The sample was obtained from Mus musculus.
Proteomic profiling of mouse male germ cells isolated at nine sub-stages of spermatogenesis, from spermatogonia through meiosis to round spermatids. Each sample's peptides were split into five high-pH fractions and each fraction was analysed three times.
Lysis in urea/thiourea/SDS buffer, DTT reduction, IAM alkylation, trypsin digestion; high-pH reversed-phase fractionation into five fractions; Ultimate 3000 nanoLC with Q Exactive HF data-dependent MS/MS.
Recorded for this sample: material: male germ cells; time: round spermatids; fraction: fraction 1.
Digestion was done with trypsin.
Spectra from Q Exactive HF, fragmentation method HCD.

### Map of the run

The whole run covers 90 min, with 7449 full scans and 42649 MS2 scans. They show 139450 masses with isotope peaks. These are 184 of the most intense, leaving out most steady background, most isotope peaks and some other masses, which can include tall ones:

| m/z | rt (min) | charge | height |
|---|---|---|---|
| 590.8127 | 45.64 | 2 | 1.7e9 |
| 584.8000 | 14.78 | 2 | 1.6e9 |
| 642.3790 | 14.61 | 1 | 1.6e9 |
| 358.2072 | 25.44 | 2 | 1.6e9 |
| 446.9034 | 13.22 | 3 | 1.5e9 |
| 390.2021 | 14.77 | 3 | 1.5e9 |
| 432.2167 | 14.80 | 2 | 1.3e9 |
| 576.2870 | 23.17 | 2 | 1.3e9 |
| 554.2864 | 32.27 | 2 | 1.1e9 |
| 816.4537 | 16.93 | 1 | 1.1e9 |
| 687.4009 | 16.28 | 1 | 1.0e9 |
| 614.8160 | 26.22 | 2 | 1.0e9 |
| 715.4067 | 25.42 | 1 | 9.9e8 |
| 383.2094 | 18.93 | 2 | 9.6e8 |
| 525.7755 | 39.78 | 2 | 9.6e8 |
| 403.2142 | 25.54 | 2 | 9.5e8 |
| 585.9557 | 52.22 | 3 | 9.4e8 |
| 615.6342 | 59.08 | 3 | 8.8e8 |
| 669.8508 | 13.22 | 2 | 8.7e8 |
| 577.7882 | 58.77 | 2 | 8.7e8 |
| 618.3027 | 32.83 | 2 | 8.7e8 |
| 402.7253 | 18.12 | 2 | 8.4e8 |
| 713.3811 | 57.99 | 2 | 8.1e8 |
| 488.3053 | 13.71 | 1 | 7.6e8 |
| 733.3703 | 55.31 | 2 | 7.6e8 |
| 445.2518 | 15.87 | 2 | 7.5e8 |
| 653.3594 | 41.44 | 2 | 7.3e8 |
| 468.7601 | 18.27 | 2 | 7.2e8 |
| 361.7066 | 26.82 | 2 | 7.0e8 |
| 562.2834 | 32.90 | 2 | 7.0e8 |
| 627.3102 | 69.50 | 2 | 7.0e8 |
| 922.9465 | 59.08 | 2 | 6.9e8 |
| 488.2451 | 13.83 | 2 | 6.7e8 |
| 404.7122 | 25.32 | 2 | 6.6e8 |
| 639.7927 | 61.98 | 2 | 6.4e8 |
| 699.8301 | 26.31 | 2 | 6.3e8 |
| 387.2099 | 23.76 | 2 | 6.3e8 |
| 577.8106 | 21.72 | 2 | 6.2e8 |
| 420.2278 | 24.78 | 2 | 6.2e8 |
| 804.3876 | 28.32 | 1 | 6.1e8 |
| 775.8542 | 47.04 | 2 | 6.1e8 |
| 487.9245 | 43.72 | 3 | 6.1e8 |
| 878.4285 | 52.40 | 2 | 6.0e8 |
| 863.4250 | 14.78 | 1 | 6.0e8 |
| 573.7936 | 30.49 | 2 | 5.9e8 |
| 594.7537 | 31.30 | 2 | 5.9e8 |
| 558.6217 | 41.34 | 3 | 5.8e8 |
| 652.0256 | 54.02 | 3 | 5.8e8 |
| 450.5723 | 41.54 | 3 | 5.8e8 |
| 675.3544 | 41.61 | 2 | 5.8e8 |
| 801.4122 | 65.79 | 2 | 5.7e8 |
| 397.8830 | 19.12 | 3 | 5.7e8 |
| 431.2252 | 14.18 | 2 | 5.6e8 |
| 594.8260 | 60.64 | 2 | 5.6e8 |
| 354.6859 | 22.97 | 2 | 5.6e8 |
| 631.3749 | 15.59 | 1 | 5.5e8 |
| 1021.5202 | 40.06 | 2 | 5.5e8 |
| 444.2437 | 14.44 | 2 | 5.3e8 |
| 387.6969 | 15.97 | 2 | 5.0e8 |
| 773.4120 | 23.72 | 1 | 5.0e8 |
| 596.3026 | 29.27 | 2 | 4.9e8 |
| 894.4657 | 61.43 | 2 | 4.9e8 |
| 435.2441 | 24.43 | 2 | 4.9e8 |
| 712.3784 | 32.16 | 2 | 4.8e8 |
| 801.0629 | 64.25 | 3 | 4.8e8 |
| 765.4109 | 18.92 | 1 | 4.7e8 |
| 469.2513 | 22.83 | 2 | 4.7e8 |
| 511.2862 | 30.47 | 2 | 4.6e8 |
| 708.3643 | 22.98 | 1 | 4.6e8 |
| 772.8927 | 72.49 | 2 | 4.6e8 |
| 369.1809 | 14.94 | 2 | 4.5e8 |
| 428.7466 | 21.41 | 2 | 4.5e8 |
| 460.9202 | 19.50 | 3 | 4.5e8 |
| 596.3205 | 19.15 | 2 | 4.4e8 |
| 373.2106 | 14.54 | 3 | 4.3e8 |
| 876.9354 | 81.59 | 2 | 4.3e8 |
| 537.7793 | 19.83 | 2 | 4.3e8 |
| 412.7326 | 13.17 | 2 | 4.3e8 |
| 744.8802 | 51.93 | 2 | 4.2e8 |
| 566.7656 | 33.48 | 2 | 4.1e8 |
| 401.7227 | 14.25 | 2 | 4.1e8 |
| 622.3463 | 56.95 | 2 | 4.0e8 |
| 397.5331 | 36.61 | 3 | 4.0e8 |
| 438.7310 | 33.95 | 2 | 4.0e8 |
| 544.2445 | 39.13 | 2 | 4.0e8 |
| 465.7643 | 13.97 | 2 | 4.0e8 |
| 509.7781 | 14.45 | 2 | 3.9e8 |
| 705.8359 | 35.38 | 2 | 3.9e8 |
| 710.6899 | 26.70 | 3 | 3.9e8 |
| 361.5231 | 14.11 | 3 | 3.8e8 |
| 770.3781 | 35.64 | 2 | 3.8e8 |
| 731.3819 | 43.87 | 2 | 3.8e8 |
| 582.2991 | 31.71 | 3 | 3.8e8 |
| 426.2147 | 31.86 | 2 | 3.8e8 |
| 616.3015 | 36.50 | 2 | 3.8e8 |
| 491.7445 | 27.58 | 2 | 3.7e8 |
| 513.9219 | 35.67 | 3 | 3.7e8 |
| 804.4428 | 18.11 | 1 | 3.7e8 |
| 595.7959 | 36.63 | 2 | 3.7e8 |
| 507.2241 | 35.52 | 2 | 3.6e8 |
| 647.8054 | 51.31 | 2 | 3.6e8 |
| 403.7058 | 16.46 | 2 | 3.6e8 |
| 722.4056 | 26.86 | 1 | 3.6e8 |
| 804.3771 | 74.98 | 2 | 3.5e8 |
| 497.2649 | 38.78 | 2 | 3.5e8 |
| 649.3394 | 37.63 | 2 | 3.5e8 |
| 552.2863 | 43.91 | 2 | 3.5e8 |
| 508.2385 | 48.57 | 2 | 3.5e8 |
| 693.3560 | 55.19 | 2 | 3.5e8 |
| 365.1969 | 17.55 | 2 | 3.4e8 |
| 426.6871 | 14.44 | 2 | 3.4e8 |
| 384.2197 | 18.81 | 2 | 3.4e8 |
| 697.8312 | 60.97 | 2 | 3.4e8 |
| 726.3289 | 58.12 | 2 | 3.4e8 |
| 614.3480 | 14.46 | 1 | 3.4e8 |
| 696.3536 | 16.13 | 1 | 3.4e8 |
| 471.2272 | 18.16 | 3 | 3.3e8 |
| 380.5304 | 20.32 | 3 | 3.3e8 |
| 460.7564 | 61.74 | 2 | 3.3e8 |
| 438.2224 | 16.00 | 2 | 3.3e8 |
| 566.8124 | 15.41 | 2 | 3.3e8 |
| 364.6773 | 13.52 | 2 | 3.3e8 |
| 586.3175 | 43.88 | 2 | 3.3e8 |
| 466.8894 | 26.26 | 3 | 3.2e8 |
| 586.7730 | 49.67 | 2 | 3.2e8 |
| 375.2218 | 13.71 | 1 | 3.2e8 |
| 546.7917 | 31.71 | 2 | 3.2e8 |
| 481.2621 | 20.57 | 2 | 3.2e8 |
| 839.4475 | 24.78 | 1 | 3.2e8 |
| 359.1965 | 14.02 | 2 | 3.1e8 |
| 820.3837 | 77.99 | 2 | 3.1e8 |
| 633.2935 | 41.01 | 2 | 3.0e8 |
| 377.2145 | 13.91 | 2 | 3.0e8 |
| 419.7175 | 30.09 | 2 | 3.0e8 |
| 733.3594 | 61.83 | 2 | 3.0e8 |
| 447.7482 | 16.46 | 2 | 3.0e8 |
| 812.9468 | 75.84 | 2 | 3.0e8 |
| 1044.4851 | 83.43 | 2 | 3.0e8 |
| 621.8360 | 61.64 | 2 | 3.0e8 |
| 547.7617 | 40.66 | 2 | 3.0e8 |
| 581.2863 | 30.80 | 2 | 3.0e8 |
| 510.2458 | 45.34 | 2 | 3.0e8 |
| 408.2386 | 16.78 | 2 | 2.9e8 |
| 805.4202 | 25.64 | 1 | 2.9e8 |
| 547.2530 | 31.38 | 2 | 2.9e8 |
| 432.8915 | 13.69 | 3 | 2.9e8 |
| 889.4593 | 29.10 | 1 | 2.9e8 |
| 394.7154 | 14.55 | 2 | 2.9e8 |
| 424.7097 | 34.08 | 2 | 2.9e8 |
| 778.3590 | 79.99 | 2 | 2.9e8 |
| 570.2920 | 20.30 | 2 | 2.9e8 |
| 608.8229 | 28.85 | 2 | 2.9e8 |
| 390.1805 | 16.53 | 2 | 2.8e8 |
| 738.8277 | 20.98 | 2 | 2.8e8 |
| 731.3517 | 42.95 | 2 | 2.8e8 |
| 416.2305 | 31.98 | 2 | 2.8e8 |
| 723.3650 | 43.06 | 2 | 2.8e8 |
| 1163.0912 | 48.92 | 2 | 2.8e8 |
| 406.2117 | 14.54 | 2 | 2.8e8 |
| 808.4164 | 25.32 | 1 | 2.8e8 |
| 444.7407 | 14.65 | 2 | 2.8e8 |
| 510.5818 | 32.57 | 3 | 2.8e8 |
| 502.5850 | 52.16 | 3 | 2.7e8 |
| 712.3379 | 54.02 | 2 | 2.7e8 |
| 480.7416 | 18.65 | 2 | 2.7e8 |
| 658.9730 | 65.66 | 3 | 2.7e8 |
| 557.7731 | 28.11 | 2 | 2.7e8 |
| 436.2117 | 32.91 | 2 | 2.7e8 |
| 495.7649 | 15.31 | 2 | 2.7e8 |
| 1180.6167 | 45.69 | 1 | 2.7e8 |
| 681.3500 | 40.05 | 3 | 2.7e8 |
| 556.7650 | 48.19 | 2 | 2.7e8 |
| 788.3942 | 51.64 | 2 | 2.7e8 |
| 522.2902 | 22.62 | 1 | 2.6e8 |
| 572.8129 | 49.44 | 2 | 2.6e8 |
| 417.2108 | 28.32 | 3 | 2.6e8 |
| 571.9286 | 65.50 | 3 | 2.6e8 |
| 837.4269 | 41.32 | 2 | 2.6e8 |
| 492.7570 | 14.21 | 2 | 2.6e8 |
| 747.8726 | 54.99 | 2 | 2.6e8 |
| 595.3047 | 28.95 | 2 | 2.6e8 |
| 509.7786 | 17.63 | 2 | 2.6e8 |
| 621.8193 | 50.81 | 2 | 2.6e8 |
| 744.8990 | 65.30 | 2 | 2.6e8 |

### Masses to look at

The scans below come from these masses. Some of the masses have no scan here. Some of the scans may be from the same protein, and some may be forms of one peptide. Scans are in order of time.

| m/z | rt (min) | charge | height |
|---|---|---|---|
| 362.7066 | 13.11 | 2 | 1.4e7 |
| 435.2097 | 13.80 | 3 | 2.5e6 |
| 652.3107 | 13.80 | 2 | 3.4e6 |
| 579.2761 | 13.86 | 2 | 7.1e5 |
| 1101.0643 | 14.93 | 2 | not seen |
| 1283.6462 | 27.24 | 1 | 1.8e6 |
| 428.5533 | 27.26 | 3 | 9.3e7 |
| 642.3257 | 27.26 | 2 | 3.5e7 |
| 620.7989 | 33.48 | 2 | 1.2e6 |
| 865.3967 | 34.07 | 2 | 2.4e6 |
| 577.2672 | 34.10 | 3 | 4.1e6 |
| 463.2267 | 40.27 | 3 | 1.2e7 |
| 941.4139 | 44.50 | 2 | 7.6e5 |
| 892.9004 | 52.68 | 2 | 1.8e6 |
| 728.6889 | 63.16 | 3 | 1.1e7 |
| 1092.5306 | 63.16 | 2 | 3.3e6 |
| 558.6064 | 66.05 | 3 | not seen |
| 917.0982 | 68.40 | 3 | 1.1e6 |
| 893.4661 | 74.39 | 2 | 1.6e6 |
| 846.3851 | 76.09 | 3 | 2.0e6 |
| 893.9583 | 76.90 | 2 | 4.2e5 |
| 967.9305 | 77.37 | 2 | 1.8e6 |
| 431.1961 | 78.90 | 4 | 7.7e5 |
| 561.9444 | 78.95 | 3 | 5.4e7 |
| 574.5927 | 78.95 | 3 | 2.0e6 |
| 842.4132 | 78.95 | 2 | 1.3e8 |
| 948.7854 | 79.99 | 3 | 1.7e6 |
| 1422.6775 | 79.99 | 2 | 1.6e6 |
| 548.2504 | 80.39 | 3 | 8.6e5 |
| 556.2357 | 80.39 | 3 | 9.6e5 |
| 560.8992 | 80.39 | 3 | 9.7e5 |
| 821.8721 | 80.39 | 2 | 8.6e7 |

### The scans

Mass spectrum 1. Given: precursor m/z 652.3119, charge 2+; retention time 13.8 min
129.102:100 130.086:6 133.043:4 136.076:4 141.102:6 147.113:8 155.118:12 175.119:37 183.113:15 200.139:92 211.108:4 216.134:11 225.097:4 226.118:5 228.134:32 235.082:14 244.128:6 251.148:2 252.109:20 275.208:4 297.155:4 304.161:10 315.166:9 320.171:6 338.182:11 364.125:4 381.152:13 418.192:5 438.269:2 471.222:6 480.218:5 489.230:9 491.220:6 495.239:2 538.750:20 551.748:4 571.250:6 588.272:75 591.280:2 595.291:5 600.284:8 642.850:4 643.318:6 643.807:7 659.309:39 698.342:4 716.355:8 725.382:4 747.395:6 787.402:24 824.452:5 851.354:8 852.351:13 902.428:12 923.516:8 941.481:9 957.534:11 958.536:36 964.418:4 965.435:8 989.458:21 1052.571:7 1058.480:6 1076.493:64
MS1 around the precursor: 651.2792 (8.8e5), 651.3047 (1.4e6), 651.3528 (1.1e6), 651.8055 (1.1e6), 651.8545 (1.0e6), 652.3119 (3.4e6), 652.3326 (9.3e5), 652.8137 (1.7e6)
Assigned peaks: y1 (175.119), y5 (491.220), y6 (588.272), y7 (659.309), y8 (787.402), y9 (902.428), y10 (989.458), y10^2+ (495.239), y11 (1076.493), y11^2+ (538.750), y12^2+ (595.291), b2 (228.134), b3 (315.166), b7 (716.355), y6-NH3 (571.250), y11-H2O (1058.480), b2-NH3 (211.108), b3-H2O (297.155), b7-H2O (698.342), a2 (200.139), precursor-NH3^2+ (643.807), internal-DK-CO (216.134), internal-APG (226.118), internal-DK (244.128), internal-SSDK (418.192)
Best candidate: NISSDKAPGSGDR
Probability: 0.99
Source protein: A-kinase anchor protein 3 (Akap3, O88987)

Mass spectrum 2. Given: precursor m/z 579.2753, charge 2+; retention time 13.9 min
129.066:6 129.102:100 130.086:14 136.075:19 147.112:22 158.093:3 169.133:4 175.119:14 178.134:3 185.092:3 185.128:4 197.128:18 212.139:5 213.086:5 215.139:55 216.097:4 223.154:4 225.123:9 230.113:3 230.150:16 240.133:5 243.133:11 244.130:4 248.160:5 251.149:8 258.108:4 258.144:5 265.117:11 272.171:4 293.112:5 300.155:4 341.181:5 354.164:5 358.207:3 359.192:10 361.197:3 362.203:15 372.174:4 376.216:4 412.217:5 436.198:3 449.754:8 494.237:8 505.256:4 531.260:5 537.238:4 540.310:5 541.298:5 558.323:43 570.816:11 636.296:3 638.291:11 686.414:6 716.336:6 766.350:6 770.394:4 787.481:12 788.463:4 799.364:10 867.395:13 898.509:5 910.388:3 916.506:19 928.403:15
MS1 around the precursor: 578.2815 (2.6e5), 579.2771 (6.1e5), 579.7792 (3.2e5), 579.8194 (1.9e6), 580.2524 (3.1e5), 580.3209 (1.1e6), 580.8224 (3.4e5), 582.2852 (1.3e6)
Assigned peaks: y1 (147.112), y2 (248.160), y3 (376.216), y4 (505.256), y5 (636.296), y6 (799.364), y7 (928.403), b2 (230.150), b3 (359.192), b7 (910.388), y1-H2O (129.102), y1-NH3 (130.086), y3-H2O (358.207), y4-H2O^2+ (244.130), b2-H2O (212.139), b3-H2O (341.181), imm(Y) (136.075)
Best candidate: TKEYMEQTK
Probability: 0.99
Source protein: Disks large-associated protein 5 (Dlgap5, Q8K4R9)
Probable co-eluting peptide: EIETKPVSQK, 2+, precursor 579.82. Ions: b2 (243.133), y3 (362.203), b3 (372.174), y5 (558.323), y6 (686.414), y8 (916.506)

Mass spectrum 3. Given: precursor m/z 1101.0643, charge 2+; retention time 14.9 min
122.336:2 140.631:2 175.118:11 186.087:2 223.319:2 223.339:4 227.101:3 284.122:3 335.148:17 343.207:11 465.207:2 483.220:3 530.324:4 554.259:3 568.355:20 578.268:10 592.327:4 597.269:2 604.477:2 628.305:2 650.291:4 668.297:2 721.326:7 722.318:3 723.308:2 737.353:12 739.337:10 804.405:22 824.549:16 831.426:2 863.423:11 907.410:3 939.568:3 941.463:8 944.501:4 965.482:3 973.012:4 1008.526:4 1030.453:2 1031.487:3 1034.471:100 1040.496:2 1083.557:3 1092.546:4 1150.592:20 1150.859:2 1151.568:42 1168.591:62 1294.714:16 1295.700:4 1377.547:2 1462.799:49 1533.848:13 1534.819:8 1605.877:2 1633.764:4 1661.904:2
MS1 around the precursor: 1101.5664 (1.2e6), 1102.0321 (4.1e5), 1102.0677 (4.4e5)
Assigned peaks: y1 (175.118), y3 (343.207), y5 (568.355), y7 (824.549), y8 (939.568), y11 (1294.714), y13 (1462.799), y14 (1533.848), y16 (1661.904), y18^2+ (944.501), y19^2+ (973.012), y20^2+ (1008.526), b2 (186.087), b7 (597.269), b8 (668.297), b9 (739.337), b11 (907.410), b17 (1633.764), b8-H2O (650.291), b9-H2O (721.326), b9-NH3 (722.318), precursor-NH3^2+ (1092.546), internal-GPE (284.122)
Best candidate: GQAGPEGAAPAPEEDKKPKPAR
Probability: 0.99
Source protein: Hypoxia up-regulated protein 1 (Hyou1, Q9JKR6)

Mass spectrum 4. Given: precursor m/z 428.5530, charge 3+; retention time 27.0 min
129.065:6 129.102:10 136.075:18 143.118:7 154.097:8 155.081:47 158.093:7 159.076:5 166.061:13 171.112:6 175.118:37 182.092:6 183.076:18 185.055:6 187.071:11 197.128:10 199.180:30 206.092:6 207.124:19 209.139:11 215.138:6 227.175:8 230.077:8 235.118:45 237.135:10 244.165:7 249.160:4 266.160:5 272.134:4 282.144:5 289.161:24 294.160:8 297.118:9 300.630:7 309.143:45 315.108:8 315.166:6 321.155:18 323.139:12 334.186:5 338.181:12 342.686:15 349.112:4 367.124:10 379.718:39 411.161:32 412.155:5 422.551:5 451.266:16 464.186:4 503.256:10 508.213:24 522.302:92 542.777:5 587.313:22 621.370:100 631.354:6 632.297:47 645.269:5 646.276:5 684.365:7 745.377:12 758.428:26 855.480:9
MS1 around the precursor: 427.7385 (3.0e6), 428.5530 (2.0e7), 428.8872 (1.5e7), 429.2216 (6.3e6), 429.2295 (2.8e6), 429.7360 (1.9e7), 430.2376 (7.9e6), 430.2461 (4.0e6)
Assigned peaks: y1 (175.118), y2 (338.181), y3 (451.266), y4 (522.302), y5 (621.370), y6 (758.428), y6^2+ (379.718), y7 (855.480), y9^2+ (542.777), y1-NH3 (158.093), y2-NH3 (321.155), b2-H2O (182.092), b2-NH3 (183.076), b3-H2O (297.118), b4-H2O (411.161), b5-H2O (508.213), b6-H2O (645.269), b6-H2O^2+ (323.139), precursor-H2O^3+ (422.551), internal-VA-CO (143.118), internal-AD-CO (159.076), internal-VA (171.112), internal-AD (187.071), internal-PH-CO (207.124), internal-HV-CO (209.139), internal-DN (230.077), internal-PH (235.118), internal-HV (237.135), internal-PHV (334.186), internal-DNPH (464.186), imm(Y) (136.075)
Best candidate: QADNPHVALYR
Probability: 0.99
Source protein: Hypoxia up-regulated protein 1 (Hyou1, Q9JKR6)

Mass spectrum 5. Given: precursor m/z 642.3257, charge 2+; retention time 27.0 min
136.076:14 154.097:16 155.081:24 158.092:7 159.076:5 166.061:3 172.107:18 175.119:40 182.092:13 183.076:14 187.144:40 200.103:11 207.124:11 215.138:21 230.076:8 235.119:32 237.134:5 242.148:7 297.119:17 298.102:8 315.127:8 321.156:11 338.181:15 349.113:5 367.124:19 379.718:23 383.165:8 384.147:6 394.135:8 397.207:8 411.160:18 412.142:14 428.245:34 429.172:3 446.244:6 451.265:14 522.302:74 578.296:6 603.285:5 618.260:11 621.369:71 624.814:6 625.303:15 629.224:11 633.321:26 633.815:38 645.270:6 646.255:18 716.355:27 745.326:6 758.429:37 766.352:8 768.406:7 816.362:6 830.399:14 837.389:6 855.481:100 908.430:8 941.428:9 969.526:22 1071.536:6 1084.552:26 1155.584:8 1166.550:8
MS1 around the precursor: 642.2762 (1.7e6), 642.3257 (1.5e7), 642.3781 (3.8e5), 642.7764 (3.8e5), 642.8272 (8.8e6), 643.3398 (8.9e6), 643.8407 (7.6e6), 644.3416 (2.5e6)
The same neutral mass as scan 4, in a different charge state and at about the same time. Recurring here: that scan's y1, y2, y3, y4, y5, y6, y6^2+ and y7.
Assigned peaks: y1 (175.119), y2 (338.181), y3 (451.265), y4 (522.302), y5 (621.369), y6 (758.429), y6^2+ (379.718), y7 (855.481), y7^2+ (428.245), y8 (969.526), y9 (1084.552), y10 (1155.584), y10^2+ (578.296), b2 (200.103), b3 (315.127), b4 (429.172), y1-NH3 (158.092), y2-NH3 (321.156), b2-H2O (182.092), b2-NH3 (183.076), b3-H2O (297.119), b3-NH3 (298.102), b4-H2O (411.160), b4-NH3 (412.142), b6-H2O (645.270), b6-NH3 (646.255), b7-NH3 (745.326), b8-NH3 (816.362), a2 (172.107), precursor-H2O^2+ (633.321), precursor-NH3^2+ (633.815), internal-PH-CO (207.124), internal-DN (230.076), internal-PH (235.119), internal-HV (237.134), imm(Y) (136.076)
Best candidate: QADNPHVALYR
Probability: 0.99
Source protein: Hypoxia up-regulated protein 1 (Hyou1, Q9JKR6)

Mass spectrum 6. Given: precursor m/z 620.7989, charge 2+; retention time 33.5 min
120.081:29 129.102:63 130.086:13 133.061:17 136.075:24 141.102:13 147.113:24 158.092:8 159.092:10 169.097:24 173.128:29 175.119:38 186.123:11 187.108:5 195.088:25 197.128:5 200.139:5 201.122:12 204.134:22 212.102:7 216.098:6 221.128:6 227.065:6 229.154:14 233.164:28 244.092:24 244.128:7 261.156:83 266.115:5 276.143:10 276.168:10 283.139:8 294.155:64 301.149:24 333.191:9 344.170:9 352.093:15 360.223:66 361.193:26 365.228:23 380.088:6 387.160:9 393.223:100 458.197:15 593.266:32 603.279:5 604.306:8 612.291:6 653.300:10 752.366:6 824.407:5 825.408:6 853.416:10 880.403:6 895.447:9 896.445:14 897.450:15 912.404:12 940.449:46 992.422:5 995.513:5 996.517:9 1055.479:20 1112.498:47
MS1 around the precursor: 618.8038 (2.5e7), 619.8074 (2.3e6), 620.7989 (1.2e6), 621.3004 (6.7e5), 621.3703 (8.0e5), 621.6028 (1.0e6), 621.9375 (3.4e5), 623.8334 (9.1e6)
Assigned peaks: y1 (175.119), y2 (361.193), y4 (653.300), y5 (752.366), y6 (853.416), y7 (940.449), y8 (1055.479), y9 (1112.498), b2 (186.123), b3 (301.149), b8 (880.403), y1-NH3 (158.092), y2-NH3 (344.170), b2-NH3 (169.097), b3-H2O (283.139), precursor-NH3^2+ (612.291), imm(Y) (136.075), imm(W) (159.092)
Best candidate: KGN(deam)STVYEWR
Probability: 0.99
Source protein: CDK5 regulatory subunit-associated protein 3 (Cdk5rap3, Q99LM2)

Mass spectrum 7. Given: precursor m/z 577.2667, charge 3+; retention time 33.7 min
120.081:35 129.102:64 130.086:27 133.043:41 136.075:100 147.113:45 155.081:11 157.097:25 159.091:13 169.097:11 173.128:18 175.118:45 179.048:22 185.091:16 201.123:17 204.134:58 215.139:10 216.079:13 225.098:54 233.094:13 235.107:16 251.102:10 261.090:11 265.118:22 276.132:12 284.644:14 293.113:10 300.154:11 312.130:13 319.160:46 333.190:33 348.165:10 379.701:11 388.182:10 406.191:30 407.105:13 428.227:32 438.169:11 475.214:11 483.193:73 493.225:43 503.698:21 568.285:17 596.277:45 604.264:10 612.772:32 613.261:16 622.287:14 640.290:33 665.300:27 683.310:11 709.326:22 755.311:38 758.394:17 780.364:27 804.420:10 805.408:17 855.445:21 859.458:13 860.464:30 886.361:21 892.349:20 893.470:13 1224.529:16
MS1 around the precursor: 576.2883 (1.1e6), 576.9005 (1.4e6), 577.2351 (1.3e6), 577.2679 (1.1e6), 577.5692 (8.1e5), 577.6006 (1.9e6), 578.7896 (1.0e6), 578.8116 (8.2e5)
Assigned peaks: y1 (147.113), y2 (333.190), y10 (1224.529), y10^2+ (612.772), b2 (157.097), y1-NH3 (130.086), y5-H2O^2+ (348.165), y10-NH3^2+ (604.264), a2 (129.102), imm(Y) (136.075), imm(W) (159.091)
Best candidate: VGVYSPGDNQHQDWK
Probability: 0.90
Source protein: A-kinase anchor protein 3 (Akap3, O88987)

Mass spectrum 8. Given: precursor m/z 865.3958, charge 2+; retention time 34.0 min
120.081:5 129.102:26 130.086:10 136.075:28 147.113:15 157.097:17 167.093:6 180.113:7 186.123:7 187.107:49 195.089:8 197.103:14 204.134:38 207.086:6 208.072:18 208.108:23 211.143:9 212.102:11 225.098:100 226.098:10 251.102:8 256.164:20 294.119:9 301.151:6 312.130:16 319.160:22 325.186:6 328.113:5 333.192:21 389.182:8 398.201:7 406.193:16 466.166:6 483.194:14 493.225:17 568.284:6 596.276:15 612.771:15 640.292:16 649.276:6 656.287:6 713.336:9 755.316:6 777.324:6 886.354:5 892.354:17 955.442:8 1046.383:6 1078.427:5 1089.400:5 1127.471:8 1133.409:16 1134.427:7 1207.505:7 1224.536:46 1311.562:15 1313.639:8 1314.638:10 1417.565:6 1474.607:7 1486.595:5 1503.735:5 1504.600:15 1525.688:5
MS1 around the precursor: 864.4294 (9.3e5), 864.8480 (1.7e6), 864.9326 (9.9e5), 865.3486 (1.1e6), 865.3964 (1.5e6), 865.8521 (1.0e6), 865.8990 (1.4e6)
The same neutral mass as scan 7, at another charge and at about the same time. Shared peaks include scan 7's b2, y1, y2, y10 and y10^2+.
Assigned peaks: y1 (147.113), y2 (333.192), y5 (713.336), y7 (955.442), y9 (1127.471), y10 (1224.536), y10^2+ (612.771), y11 (1311.562), y11^2+ (656.287), b2 (157.097), b3 (256.164), y1-NH3 (130.086), y10-NH3 (1207.505), a2 (129.102), imm(Y) (136.075)
Best candidate: VGVYSPGDNQHQDWK
Probability: 0.99
Source protein: A-kinase anchor protein 3 (Akap3, O88987)

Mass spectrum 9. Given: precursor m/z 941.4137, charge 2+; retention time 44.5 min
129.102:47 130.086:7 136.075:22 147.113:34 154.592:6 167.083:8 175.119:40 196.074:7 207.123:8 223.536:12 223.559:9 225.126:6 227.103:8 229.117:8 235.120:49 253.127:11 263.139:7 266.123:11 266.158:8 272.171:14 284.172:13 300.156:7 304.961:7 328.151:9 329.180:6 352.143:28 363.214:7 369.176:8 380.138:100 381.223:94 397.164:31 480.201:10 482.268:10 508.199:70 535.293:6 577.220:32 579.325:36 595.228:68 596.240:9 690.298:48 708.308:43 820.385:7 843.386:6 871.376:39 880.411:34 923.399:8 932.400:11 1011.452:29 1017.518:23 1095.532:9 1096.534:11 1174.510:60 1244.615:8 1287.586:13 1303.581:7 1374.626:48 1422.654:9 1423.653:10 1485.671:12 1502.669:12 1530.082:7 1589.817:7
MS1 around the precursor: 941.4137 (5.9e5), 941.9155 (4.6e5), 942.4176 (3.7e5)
Assigned peaks: y1 (147.113), y2 (284.172), y3 (381.223), y4 (482.268), y5 (579.325), y8 (880.411), y9 (1011.452), y10 (1174.510), y11 (1287.586), y12 (1374.626), y13 (1502.669), y14^2+ (820.385), b3 (380.138), b4 (508.199), b5 (595.228), b6 (708.308), b7 (871.376), y1-H2O (129.102), y1-NH3 (130.086), y3-H2O (363.214), y13-NH3 (1485.671), b5-H2O (577.220), b6-H2O (690.298), a3 (352.143), a4 (480.201), precursor-H2O^2+ (932.400), internal-PH-CO (207.123), internal-EP (227.103), internal-PH (235.120), internal-HQ (266.123), internal-EPT (328.151), internal-QSL (329.180), imm(Y) (136.075)
Best candidate: C(pyrocam)VHQSLYMGDEPTPHK
Probability: 0.70
Source protein: A-kinase anchor protein 3 (Akap3, O88987), if the peptide is right

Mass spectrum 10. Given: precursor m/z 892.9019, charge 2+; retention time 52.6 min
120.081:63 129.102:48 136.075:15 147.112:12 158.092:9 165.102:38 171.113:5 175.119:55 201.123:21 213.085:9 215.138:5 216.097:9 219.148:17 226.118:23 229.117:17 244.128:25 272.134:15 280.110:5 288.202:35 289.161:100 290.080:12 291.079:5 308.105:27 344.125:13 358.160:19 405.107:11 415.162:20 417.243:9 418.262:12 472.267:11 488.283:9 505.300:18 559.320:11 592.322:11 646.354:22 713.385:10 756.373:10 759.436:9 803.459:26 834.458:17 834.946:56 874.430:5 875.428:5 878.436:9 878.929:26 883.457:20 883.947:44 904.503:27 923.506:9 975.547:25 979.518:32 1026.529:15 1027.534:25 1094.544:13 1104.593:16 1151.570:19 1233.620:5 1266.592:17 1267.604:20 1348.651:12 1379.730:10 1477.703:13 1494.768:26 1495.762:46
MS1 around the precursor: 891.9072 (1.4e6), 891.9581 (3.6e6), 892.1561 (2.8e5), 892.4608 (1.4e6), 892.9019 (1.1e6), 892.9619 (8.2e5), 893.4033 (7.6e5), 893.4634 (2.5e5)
Assigned peaks: y1 (147.112), y4 (418.262), y5 (505.300), y9 (803.459), y10 (904.503), y11 (975.547), y11^2+ (488.283), y12 (1104.593), y13 (1233.620), y14 (1348.651), y15 (1477.703), b2 (308.105), y1-H2O (129.102), a2 (280.110), internal-TGG (216.097), internal-C(cam)ED (405.107), imm(F) (120.081)
Best candidate: FC(cam)EDEEATGGALSGLTK
Probability: 0.99
Source protein: A-kinase anchor protein 3 (Akap3, O88987)

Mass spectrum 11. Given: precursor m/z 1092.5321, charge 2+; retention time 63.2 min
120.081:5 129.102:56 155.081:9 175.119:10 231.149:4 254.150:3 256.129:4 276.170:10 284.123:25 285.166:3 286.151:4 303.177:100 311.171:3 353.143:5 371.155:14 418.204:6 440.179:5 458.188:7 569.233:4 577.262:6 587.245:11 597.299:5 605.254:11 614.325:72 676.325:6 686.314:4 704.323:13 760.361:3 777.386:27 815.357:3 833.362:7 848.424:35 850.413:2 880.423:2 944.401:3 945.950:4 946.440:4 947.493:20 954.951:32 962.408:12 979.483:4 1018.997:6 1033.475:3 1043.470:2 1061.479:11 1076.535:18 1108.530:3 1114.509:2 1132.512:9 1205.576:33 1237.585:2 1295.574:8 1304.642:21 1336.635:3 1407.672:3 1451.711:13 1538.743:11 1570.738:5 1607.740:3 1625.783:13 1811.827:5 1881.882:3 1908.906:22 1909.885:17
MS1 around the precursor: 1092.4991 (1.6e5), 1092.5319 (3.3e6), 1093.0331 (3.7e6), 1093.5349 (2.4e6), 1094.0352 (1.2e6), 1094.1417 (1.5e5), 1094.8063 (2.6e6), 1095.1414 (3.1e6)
Assigned peaks: y1 (175.119), y2 (303.177), y3 (418.204), y5 (614.325), y6 (777.386), y7 (848.424), y8 (947.493), y9 (1076.535), y10 (1205.576), y11 (1304.642), y12 (1451.711), y13 (1538.743), y14 (1625.783), y16 (1811.827), y17 (1908.906), y17^2+ (954.951), y18^2+ (1018.997), b2 (276.170), b8 (880.423), b9 (979.483), b10 (1108.530), b12 (1336.635), b13 (1407.672), b14 (1570.738), b17 (1881.882), y2-H2O (285.166), y2-NH3 (286.151), y5-NH3 (597.299), y6-NH3 (760.361), y17-H2O^2+ (945.950), y17-NH3^2+ (946.440), internal-PG (155.081), internal-PGE (284.123), internal-PGES (371.155), internal-PGESS (458.188), internal-PGESSF (605.254), imm(F) (120.081)
Best candidate: FKPGESSFVEEVAYPVDQR
Probability: 0.99
Source protein: A-kinase anchor protein 3 (Akap3, O88987)

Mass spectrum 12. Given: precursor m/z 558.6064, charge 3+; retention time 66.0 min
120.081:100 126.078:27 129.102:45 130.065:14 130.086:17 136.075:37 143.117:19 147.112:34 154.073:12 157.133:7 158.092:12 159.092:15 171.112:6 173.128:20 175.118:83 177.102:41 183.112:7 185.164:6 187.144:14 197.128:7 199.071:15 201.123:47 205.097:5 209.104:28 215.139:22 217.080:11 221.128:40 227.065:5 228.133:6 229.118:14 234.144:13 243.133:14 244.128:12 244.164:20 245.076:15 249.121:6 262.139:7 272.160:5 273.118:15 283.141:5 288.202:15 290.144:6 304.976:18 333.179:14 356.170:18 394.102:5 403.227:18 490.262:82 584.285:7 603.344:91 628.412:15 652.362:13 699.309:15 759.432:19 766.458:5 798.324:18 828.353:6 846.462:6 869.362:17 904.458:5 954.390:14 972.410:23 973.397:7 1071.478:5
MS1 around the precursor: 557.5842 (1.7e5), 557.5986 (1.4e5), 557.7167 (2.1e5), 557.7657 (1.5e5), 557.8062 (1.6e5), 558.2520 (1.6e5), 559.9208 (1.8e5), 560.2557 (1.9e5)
Assigned peaks: y1 (175.118), y2 (290.144), y3 (403.227), y4 (490.262), y5 (603.344), y7 (759.432), y8 (846.462), b2 (209.104), b3 (356.170), b5 (584.285), b6 (699.309), b7 (828.353), b9 (972.410), b10 (1071.478), y1-NH3 (158.092), y2-NH3 (273.118), b9-H2O (954.390), internal-LS-CO (173.128), internal-LS-H2O (183.112), internal-ES-H2O (199.071), internal-LS (201.123), internal-ES (217.080), internal-DE-H2O (227.065), internal-N(deam)L (229.118), internal-SGV (244.128), internal-DE (245.076), imm(F) (120.081)
Best candidate: AHFN(deam)LDESGVLSLDR
Probability: 0.95
Source protein: Hypoxia up-regulated protein 1 (Hyou1, Q9JKR6)

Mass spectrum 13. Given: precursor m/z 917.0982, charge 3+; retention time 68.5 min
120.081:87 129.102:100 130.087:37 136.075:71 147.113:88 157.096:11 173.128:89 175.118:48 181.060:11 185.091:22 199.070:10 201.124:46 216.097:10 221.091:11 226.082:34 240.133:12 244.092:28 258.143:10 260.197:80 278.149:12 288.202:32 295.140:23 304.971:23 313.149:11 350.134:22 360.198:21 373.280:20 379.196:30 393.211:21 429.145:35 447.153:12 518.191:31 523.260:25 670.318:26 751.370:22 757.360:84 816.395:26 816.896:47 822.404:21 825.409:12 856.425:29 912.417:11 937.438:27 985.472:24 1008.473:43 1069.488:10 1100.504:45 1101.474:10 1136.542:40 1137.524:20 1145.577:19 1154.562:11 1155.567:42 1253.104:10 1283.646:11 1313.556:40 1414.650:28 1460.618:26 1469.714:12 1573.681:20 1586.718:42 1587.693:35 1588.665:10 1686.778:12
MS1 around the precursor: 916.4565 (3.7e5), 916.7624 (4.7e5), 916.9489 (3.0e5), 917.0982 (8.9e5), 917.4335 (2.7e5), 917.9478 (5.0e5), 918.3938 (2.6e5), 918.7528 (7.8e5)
Assigned peaks: y1 (175.118), y3 (360.198), y4 (523.260), y5 (670.318), y6 (757.360), y7 (856.425), y8 (985.472), y9 (1100.504), y13 (1414.650), y15 (1586.718), y24^2+ (1253.104), b2 (244.092), b2-H2O (226.082), b8-NH3 (822.404), b17-NH3^2+ (816.395), a2 (216.097), a3 (313.149), internal-GSI-H2O (240.133), internal-GSI (258.143), imm(F) (120.081), imm(Y) (136.075), b17-NH3^2+ iso1 (816.896)
Best candidate: ENPSQGLISHVGN(deam)GGSIDEVSFYANR isolated at M+1
Probability: 0.90
Source protein: A-kinase anchor protein 3 (Akap3, O88987)

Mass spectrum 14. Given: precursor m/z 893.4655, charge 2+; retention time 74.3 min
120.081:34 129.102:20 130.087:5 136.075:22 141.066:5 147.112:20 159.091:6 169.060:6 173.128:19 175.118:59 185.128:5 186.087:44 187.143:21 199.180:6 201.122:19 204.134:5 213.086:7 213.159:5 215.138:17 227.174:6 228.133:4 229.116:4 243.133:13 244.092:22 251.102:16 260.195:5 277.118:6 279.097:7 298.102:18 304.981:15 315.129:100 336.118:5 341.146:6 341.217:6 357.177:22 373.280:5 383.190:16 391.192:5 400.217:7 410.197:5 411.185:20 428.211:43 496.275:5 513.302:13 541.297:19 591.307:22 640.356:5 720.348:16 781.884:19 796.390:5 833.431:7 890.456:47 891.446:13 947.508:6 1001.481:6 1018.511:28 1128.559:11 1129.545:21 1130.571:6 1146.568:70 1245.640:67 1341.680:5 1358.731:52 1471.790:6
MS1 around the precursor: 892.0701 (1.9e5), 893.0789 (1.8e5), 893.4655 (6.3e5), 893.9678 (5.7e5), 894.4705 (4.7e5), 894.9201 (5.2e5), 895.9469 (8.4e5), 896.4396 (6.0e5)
Assigned peaks: y1 (175.118), y3 (391.192), y5 (591.307), y6 (720.348), y7 (833.431), y8 (890.456), y9 (1018.511), y10 (1146.568), y11 (1245.640), y12 (1358.731), y13 (1471.790), b2 (186.087), b3 (315.129), b4 (428.211), b5 (541.297), b6 (640.356), y9-NH3 (1001.481), y10-H2O (1128.559), y10-NH3 (1129.545), y12-NH3 (1341.680), b2-NH3 (169.060), b3-NH3 (298.102), b4-H2O (410.197), b4-NH3 (411.185), a4 (400.217), a5 (513.302), internal-SL-CO (173.128), internal-LT-CO (187.143), internal-IL-CO (199.180), internal-SL (201.122), internal-LV (213.159), internal-LT (215.138), internal-IL (227.174), internal-VQ (228.133), internal-EI (243.133), internal-NE (244.092), internal-LVQ (341.217), internal-NEI (357.177)
Best candidate: ANEILVQQGLESLTDR
Probability: 0.99
Source protein: Disks large-associated protein 5 (Dlgap5, Q8K4R9)

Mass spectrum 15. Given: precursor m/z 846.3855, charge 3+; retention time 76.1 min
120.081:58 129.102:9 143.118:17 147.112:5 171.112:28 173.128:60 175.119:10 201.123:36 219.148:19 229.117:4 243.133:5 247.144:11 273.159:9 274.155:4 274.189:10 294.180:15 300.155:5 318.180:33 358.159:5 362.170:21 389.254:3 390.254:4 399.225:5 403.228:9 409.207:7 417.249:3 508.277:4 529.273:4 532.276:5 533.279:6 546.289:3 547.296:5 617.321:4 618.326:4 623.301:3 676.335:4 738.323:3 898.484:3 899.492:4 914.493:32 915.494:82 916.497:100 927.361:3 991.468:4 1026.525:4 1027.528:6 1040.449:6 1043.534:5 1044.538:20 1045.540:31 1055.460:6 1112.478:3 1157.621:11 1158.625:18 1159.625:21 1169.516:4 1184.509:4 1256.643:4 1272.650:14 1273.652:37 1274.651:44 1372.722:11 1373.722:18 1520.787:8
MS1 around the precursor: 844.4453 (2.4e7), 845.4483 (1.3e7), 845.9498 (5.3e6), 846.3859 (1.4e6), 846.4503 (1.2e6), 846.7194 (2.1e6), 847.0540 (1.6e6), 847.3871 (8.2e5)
Assigned peaks: y1 (147.112), y2 (294.180), y3 (409.207), y4 (508.277), y5 (623.301), y6 (738.323), y9 (1055.460), y10 (1184.509), y20^2+ (1112.478), b2 (201.123), y1-H2O (129.102), y9-CH4SO (991.468), a2 (173.128), internal-IEG (300.155), internal-VDF (362.170), imm(F) (120.081)
Best candidate: TVLSAN(deam)ADHMAQIEGLM(ox)DDVDFK
Probability: 0.70
Source protein: Hypoxia up-regulated protein 1 (Hyou1, Q9JKR6), if the peptide is right

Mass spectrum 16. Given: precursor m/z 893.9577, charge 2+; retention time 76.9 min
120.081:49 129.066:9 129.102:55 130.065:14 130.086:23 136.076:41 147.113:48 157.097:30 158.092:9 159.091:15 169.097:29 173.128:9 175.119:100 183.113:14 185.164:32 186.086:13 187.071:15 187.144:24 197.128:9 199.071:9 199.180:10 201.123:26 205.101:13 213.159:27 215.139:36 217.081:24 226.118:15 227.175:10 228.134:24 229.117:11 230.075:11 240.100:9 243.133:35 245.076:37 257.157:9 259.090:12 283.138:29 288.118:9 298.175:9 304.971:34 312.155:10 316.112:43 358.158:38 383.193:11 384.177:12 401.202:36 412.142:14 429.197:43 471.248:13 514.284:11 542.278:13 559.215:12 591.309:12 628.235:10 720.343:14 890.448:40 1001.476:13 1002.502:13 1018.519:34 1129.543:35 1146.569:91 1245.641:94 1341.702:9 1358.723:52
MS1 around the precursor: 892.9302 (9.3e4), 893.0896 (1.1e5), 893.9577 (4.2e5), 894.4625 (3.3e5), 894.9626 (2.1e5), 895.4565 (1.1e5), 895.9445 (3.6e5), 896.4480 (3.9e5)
Compared with scan 14, this peptide measures about 0.98 Da heavier. The peaks in common include scan 14's y1, y5, y6, y8, y9, y10, y11 and y12. Moved by the same mass: that scan's b2 to 187.071, b3 to 316.112, b4 to 429.197, b5 to 542.278.
Assigned peaks: y1 (175.119), y5 (591.309), y6 (720.343), y8 (890.448), y9 (1018.519), y10 (1146.569), y11 (1245.641), y12 (1358.723), b2 (187.071), b3 (316.112), b4 (429.197), b5 (542.278), y1-NH3 (158.092), y10-NH3 (1129.543), y12-NH3 (1341.702), a3 (288.118), a4 (401.202), a5 (514.284), internal-N(deam)EI (358.158)
Best candidate: AN(deam)EILVQQGLESLTDR
Probability: 0.98
Source protein: Disks large-associated protein 5 (Dlgap5, Q8K4R9)

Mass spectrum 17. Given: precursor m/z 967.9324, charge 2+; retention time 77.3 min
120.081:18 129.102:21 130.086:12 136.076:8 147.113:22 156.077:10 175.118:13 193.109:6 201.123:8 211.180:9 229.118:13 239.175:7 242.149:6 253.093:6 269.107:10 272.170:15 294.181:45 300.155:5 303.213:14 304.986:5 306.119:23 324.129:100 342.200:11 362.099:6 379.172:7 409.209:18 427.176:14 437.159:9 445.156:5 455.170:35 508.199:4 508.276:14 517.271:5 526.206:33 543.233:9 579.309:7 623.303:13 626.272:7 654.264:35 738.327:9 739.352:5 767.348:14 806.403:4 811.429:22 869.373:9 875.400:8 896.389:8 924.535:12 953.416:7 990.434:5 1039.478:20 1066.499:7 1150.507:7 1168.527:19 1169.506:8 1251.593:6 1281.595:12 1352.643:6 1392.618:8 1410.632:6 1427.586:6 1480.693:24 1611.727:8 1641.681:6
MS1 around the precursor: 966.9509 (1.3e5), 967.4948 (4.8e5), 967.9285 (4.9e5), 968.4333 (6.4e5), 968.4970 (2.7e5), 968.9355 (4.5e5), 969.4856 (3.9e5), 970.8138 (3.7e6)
Assigned peaks: y1 (147.113), y2 (294.181), y3 (409.209), y4 (508.276), y5 (623.303), y6 (738.327), y7 (869.373), y9 (1039.478), y10 (1168.527), y11 (1281.595), y13 (1480.693), y14 (1611.727), b3 (324.129), b4 (455.170), b5 (526.206), b6 (654.264), b7 (767.348), b8 (896.389), b9 (953.416), b10 (1066.499), b13 (1427.586), b15 (1641.681), y1-H2O (129.102), y1-NH3 (130.086), y10-H2O (1150.507), y12-NH3 (1392.618), b3-H2O (306.119), b4-H2O (437.159), b5-H2O (508.199), a4 (427.176), a6 (626.272), a7 (739.352), internal-QI (242.149), internal-DH (253.093), internal-HM (269.107), internal-IEG (300.155), internal-MDD (362.099), internal-DDVD (445.156), imm(F) (120.081)
Best candidate: ADHMAQIEGLMDDVDFK
Probability: 0.99
Source protein: Hypoxia up-regulated protein 1 (Hyou1, Q9JKR6)

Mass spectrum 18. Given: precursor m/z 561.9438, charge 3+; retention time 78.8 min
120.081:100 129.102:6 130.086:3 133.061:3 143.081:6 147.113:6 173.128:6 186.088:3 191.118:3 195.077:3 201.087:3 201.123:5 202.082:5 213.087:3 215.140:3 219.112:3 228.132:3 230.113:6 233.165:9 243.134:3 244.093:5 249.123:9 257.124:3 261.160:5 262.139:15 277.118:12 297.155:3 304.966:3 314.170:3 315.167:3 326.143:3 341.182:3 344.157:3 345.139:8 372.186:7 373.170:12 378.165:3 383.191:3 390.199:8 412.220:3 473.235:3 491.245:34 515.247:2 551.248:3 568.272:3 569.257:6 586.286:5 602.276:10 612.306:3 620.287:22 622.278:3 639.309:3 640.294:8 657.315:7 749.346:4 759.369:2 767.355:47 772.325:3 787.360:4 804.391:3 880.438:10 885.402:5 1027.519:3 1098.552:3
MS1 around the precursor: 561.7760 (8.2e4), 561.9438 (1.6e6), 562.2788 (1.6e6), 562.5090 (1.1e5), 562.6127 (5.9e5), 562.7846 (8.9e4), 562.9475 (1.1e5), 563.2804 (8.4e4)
Assigned peaks: y1 (147.113), y2 (262.139), y3 (390.199), y4 (491.245), y5 (620.287), y6 (767.355), y7 (880.438), y8 (1027.519), y9 (1098.552), b2 (143.081), b3 (257.124), b4 (344.157), b6 (586.286), b7 (657.315), b8 (804.391), y1-H2O (129.102), y1-NH3 (130.086), y3-H2O (372.186), y3-NH3 (373.170), y4-H2O (473.235), y5-H2O (602.276), y6-H2O (749.346), b4-H2O (326.143), b6-H2O (568.272), b6-NH3 (569.257), b7-H2O (639.309), b7-NH3 (640.294), b8-NH3 (787.360), internal-SL-CO (173.128), internal-AN (186.088), internal-AF-CO (191.118), internal-EA (201.087), internal-SL (201.123), internal-NS (202.082), internal-LE-CO (215.140), internal-AF (219.112), internal-TQ (230.113), internal-FI-CO (233.165), internal-LE (243.134), internal-QD (244.093), internal-FE-CO (249.123), internal-FI (261.160), internal-FE (277.118), internal-NSL-H2O (297.155), internal-LEA (314.170), internal-NSL (315.167), internal-TQD (345.139), internal-FET (378.165), imm(F) (120.081)
Best candidate: AANSLEAFIFETQDK
Probability: 0.99
Source protein: Hypoxia up-regulated protein 1 (Hyou1, Q9JKR6)

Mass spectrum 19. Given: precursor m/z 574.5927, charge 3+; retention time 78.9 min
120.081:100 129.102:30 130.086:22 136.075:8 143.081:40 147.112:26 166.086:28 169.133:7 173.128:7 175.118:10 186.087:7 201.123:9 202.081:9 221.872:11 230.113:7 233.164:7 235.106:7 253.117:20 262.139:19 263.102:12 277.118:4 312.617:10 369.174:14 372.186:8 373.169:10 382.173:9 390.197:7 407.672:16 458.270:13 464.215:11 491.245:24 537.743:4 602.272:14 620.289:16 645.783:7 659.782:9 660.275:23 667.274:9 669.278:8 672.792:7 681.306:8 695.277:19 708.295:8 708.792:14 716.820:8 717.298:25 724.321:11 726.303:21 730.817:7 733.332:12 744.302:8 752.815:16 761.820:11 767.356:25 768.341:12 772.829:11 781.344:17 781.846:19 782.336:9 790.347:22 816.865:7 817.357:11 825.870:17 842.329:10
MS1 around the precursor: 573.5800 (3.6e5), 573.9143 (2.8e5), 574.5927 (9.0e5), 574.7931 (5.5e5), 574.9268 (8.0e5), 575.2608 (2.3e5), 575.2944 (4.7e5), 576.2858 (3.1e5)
Relative to scan 18, the neutral mass is about 37.95 Da heavier. Shared peaks include that scan's b2, y1, y2, y3, y4, y5 and y6. Moved by the same mass: that scan's b7 to 695.277, b8 to 842.329.
Assigned peaks: y1 (147.112), y2 (262.139), y3 (390.197), y4 (491.245), y5 (620.289), y6 (767.356), y12^2+ (733.332), y13^2+ (790.347), y14^2+ (825.870), b2 (143.081), b7 (695.277), b8 (842.329), y1-H2O (129.102), y1-NH3 (130.086), y3-H2O (372.186), y3-NH3 (373.169), y5-H2O (602.272), y11-NH3^2+ (681.306), y12-H2O^2+ (724.321), y13-H2O^2+ (781.344), y13-NH3^2+ (781.846), y14-H2O^2+ (816.865), y14-NH3^2+ (817.357), a7 (667.274), internal-SL-CO (173.128), internal-AN (186.087), internal-SL (201.123), internal-NS (202.081), internal-TQ (230.113), internal-FE (277.118), imm(F) (120.081)
Best candidate: AANSLEAFIFETQDK with a calcium ion in place of two protons (+37.947 Da); the site is not settled
Probability: 0.90
Source protein: Hypoxia up-regulated protein 1 (Hyou1, Q9JKR6)

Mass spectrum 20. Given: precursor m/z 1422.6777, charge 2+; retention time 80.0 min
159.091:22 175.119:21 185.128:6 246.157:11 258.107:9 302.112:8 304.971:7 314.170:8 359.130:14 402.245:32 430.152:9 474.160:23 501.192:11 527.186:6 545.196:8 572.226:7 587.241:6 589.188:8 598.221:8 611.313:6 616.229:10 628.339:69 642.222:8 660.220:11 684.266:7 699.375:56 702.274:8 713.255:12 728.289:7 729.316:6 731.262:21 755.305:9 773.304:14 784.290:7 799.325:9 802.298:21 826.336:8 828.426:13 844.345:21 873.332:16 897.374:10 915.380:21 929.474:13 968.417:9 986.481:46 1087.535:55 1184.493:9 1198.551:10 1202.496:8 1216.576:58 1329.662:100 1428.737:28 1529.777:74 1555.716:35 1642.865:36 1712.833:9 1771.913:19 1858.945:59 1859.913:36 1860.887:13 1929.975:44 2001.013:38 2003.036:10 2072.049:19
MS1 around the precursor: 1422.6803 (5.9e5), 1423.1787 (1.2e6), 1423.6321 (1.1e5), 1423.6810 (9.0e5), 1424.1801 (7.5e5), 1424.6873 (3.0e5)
Assigned peaks: y1 (175.119), y2 (246.157), y4 (402.245), y6 (628.339), y7 (699.375), y8 (828.426), y9 (929.474), y10 (986.481), y11 (1087.535), y12 (1216.576), y13 (1329.662), y14 (1428.737), y15 (1529.777), y16 (1642.865), y17 (1771.913), y18 (1858.945), y19 (1929.975), y20 (2001.013), y21 (2072.049), b5 (587.241), b6 (702.274), b7 (773.304), b8 (844.345), b9 (915.380), b12 (1202.496), y6-NH3 (611.313), y12-H2O (1198.551), b6-H2O (684.266), b7-H2O (755.305), b8-H2O (826.336), b9-H2O (897.374), b10-H2O (968.417), b12-H2O (1184.493), internal-DAA (258.107), internal-DW (302.112), internal-DWGD (474.160), imm(W) (159.091)
Best candidate: IDWGDDAAAASEITVLETGTEAPEGVAR
Probability: 0.99
Source protein: CDK5 regulatory subunit-associated protein 3 (Cdk5rap3, Q99LM2)

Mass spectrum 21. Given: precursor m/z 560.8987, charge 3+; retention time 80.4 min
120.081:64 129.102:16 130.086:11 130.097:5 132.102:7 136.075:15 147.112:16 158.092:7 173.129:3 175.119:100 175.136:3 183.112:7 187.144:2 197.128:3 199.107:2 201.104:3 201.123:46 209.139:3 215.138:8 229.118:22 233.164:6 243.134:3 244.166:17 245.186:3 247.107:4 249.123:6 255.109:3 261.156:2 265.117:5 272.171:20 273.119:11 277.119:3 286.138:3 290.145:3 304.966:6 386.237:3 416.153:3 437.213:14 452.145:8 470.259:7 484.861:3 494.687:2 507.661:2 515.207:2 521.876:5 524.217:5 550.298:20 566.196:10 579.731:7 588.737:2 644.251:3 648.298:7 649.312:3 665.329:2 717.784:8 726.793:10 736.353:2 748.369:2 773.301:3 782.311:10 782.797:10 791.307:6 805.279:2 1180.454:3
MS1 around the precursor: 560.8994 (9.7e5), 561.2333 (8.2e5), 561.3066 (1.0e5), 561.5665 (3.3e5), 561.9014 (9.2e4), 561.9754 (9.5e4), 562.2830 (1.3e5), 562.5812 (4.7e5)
Assigned peaks: no ion series assigned
Best candidate: not identified

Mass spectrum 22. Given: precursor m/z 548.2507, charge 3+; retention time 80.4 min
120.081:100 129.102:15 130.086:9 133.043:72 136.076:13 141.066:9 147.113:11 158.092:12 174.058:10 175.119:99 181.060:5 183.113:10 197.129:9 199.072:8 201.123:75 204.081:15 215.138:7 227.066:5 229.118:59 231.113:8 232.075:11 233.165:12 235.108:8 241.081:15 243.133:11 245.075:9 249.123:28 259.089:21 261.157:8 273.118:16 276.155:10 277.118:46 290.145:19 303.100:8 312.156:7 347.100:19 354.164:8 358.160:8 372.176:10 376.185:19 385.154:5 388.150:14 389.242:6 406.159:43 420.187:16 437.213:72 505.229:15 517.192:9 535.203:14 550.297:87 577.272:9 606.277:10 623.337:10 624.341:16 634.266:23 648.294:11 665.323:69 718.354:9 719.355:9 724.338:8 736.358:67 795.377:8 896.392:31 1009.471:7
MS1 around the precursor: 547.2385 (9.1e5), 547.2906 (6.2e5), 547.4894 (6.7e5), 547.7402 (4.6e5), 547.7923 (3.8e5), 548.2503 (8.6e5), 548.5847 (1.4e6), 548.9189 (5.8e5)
Assigned peaks: y1 (175.119), y2 (290.145), y3 (437.213), y4 (550.297), y5 (665.323), y6 (736.358), y7 (896.392), y8 (1009.471), b2 (229.118), b3 (376.185), b4 (505.229), b5 (634.266), y1-NH3 (158.092), y2-NH3 (273.118), y3-NH3 (420.187), y5-NH3 (648.294), y6-H2O (718.354), a2 (201.123), a5 (606.277), internal-C(cam)A-CO (204.081), internal-EL-CO (215.138), internal-C(cam)A (232.075), internal-LF-CO (233.165), internal-EL (243.133), internal-EF-CO (249.123), internal-LF (261.157), internal-EF (277.118), internal-C(cam)AD (347.100), internal-EEL-H2O (354.164), internal-EEL (372.176), internal-EFE-H2O (388.150), internal-EFE (406.159), internal-EFEE (535.203), imm(F) (120.081), imm(C(cam)) (133.043)
Best candidate: VEFEELC(cam)ADLFDR
Probability: 0.99
Source protein: Hypoxia up-regulated protein 1 (Hyou1, Q9JKR6)

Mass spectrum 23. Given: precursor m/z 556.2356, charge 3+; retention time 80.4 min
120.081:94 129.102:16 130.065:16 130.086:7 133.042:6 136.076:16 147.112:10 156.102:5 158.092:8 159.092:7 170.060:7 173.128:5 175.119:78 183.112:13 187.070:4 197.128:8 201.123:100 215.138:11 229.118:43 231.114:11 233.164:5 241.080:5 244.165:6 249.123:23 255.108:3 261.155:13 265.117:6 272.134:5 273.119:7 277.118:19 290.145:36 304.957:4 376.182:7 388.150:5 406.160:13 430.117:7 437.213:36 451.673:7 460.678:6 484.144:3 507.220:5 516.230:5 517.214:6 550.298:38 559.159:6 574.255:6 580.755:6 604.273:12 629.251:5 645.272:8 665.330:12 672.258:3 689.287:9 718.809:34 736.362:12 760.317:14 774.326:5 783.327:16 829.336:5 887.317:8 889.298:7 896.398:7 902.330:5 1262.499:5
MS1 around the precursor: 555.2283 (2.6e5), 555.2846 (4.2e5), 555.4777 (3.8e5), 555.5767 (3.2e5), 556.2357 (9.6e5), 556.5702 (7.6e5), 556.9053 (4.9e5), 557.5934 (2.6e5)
Relative to scan 22, this peptide measures about 23.95 Da heavier. Shared peaks include scan 22's b2, b3, y1, y2, y3 and y4. Moved by the same mass: that scan's y5 to 689.287, y6 to 760.317.
Assigned peaks: y1 (175.119), y2 (290.145), y3 (437.213), y4 (550.298), y5 (689.287), y6 (760.317), y7^2+ (460.678), y8^2+ (517.214), b2 (229.118), b3 (376.182), y1-NH3 (158.092), y2-H2O (272.134), y2-NH3 (273.119), y5-NH3 (672.258), y7-H2O (902.330), y7-H2O^2+ (451.673), a2 (201.123), internal-EF-CO (249.123), internal-EF (277.118), internal-EFE-H2O (388.150), internal-EFE (406.160), internal-LC(cam)AD(al) (484.144), imm(F) (120.081), imm(C(cam)) (133.042)
Best candidate: VEFEELC(cam)ADLFDR + an aluminium ion in place of three protons (+23.958 Da) (site open)
Probability: 0.90
Source protein: Hypoxia up-regulated protein 1 (Hyou1, Q9JKR6)

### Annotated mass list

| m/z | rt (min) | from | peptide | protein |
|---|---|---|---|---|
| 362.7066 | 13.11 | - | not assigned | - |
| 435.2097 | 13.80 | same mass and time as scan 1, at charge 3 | NISSDKAPGSGDR | Akap3 |
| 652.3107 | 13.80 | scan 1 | NISSDKAPGSGDR | Akap3 |
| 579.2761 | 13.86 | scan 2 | TKEYMEQTK | Dlgap5 |
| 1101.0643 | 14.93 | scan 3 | GQAGPEGAAPAPEEDKKPKPAR | Hyou1 |
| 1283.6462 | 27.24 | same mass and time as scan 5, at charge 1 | QADNPHVALYR | Hyou1 |
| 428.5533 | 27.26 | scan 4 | QADNPHVALYR | Hyou1 |
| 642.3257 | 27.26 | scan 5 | QADNPHVALYR | Hyou1 |
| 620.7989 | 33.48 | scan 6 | KGN(deam)STVYEWR | Cdk5rap3 |
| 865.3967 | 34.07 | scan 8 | VGVYSPGDNQHQDWK | Akap3 |
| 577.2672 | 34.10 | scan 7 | VGVYSPGDNQHQDWK | Akap3 |
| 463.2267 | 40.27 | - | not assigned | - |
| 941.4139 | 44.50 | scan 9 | C(pyrocam)VHQSLYMGDEPTPHK (uncertain) | Akap3, if the peptide is right |
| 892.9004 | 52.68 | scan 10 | FC(cam)EDEEATGGALSGLTK | Akap3 |
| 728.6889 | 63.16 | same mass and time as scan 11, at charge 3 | FKPGESSFVEEVAYPVDQR | Akap3 |
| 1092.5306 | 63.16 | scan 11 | FKPGESSFVEEVAYPVDQR | Akap3 |
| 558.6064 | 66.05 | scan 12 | AHFN(deam)LDESGVLSLDR | Hyou1 |
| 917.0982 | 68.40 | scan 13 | ENPSQGLISHVGN(deam)GGSIDEVSFYANR isolated at M+1 | Akap3 |
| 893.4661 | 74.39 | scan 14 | ANEILVQQGLESLTDR | Dlgap5 |
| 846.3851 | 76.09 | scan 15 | TVLSAN(deam)ADHMAQIEGLM(ox)DDVDFK (uncertain) | Hyou1, if the peptide is right |
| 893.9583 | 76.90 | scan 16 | AN(deam)EILVQQGLESLTDR | Dlgap5 |
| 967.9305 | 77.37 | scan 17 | ADHMAQIEGLMDDVDFK | Hyou1 |
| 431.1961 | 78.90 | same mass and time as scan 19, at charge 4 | AANSLEAFIFETQDK with a calcium ion in place of two protons (+37.947 Da) (unlocalised) | Hyou1 |
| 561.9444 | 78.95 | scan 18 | AANSLEAFIFETQDK | Hyou1 |
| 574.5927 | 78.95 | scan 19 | AANSLEAFIFETQDK, carrying a calcium ion in place of two protons (+37.947 Da) at an undetermined site | Hyou1 |
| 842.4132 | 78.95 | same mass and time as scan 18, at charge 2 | AANSLEAFIFETQDK | Hyou1 |
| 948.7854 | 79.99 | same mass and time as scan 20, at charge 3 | IDWGDDAAAASEITVLETGTEAPEGVAR | Cdk5rap3 |
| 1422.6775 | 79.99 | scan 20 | IDWGDDAAAASEITVLETGTEAPEGVAR | Cdk5rap3 |
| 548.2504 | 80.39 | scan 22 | VEFEELC(cam)ADLFDR | Hyou1 |
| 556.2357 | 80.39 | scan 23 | VEFEELC(cam)ADLFDR with an aluminium ion in place of three protons (+23.958 Da) (unlocalised) | Hyou1 |
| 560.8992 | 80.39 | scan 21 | not assigned | - |
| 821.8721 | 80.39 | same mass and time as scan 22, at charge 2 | VEFEELC(cam)ADLFDR | Hyou1 |

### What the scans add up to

- Scans 1, 7, 8, 10, 11 and 13: 5 peptides of A-kinase anchor protein 3 (Akap3, O88987). These scans cover residues 17-31, 61-79, 106-131, 190-202 and 650-666 of its 864 residues. Scan 9 may belong here too.
- Scans 2, 14 and 16: 2 peptides of Disks large-associated protein 5 (Dlgap5, Q8K4R9). These scans cover residues 156-164 and 358-373 of its 808 residues.
- Scans 3, 4, 5, 12, 17, 18, 19, 22 and 23: 6 peptides of Hypoxia up-regulated protein 1 (Hyou1, Q9JKR6). These scans cover residues 107-117, 324-340, 346-358, 541-555, 670-691 and 739-753 of its 999 residues. Scan 15 may belong here too.
- Scans 6 and 20: 2 peptides of CDK5 regulatory subunit-associated protein 3 (Cdk5rap3, Q99LM2). These scans cover residues 232-241 and 306-333 of its 503 residues.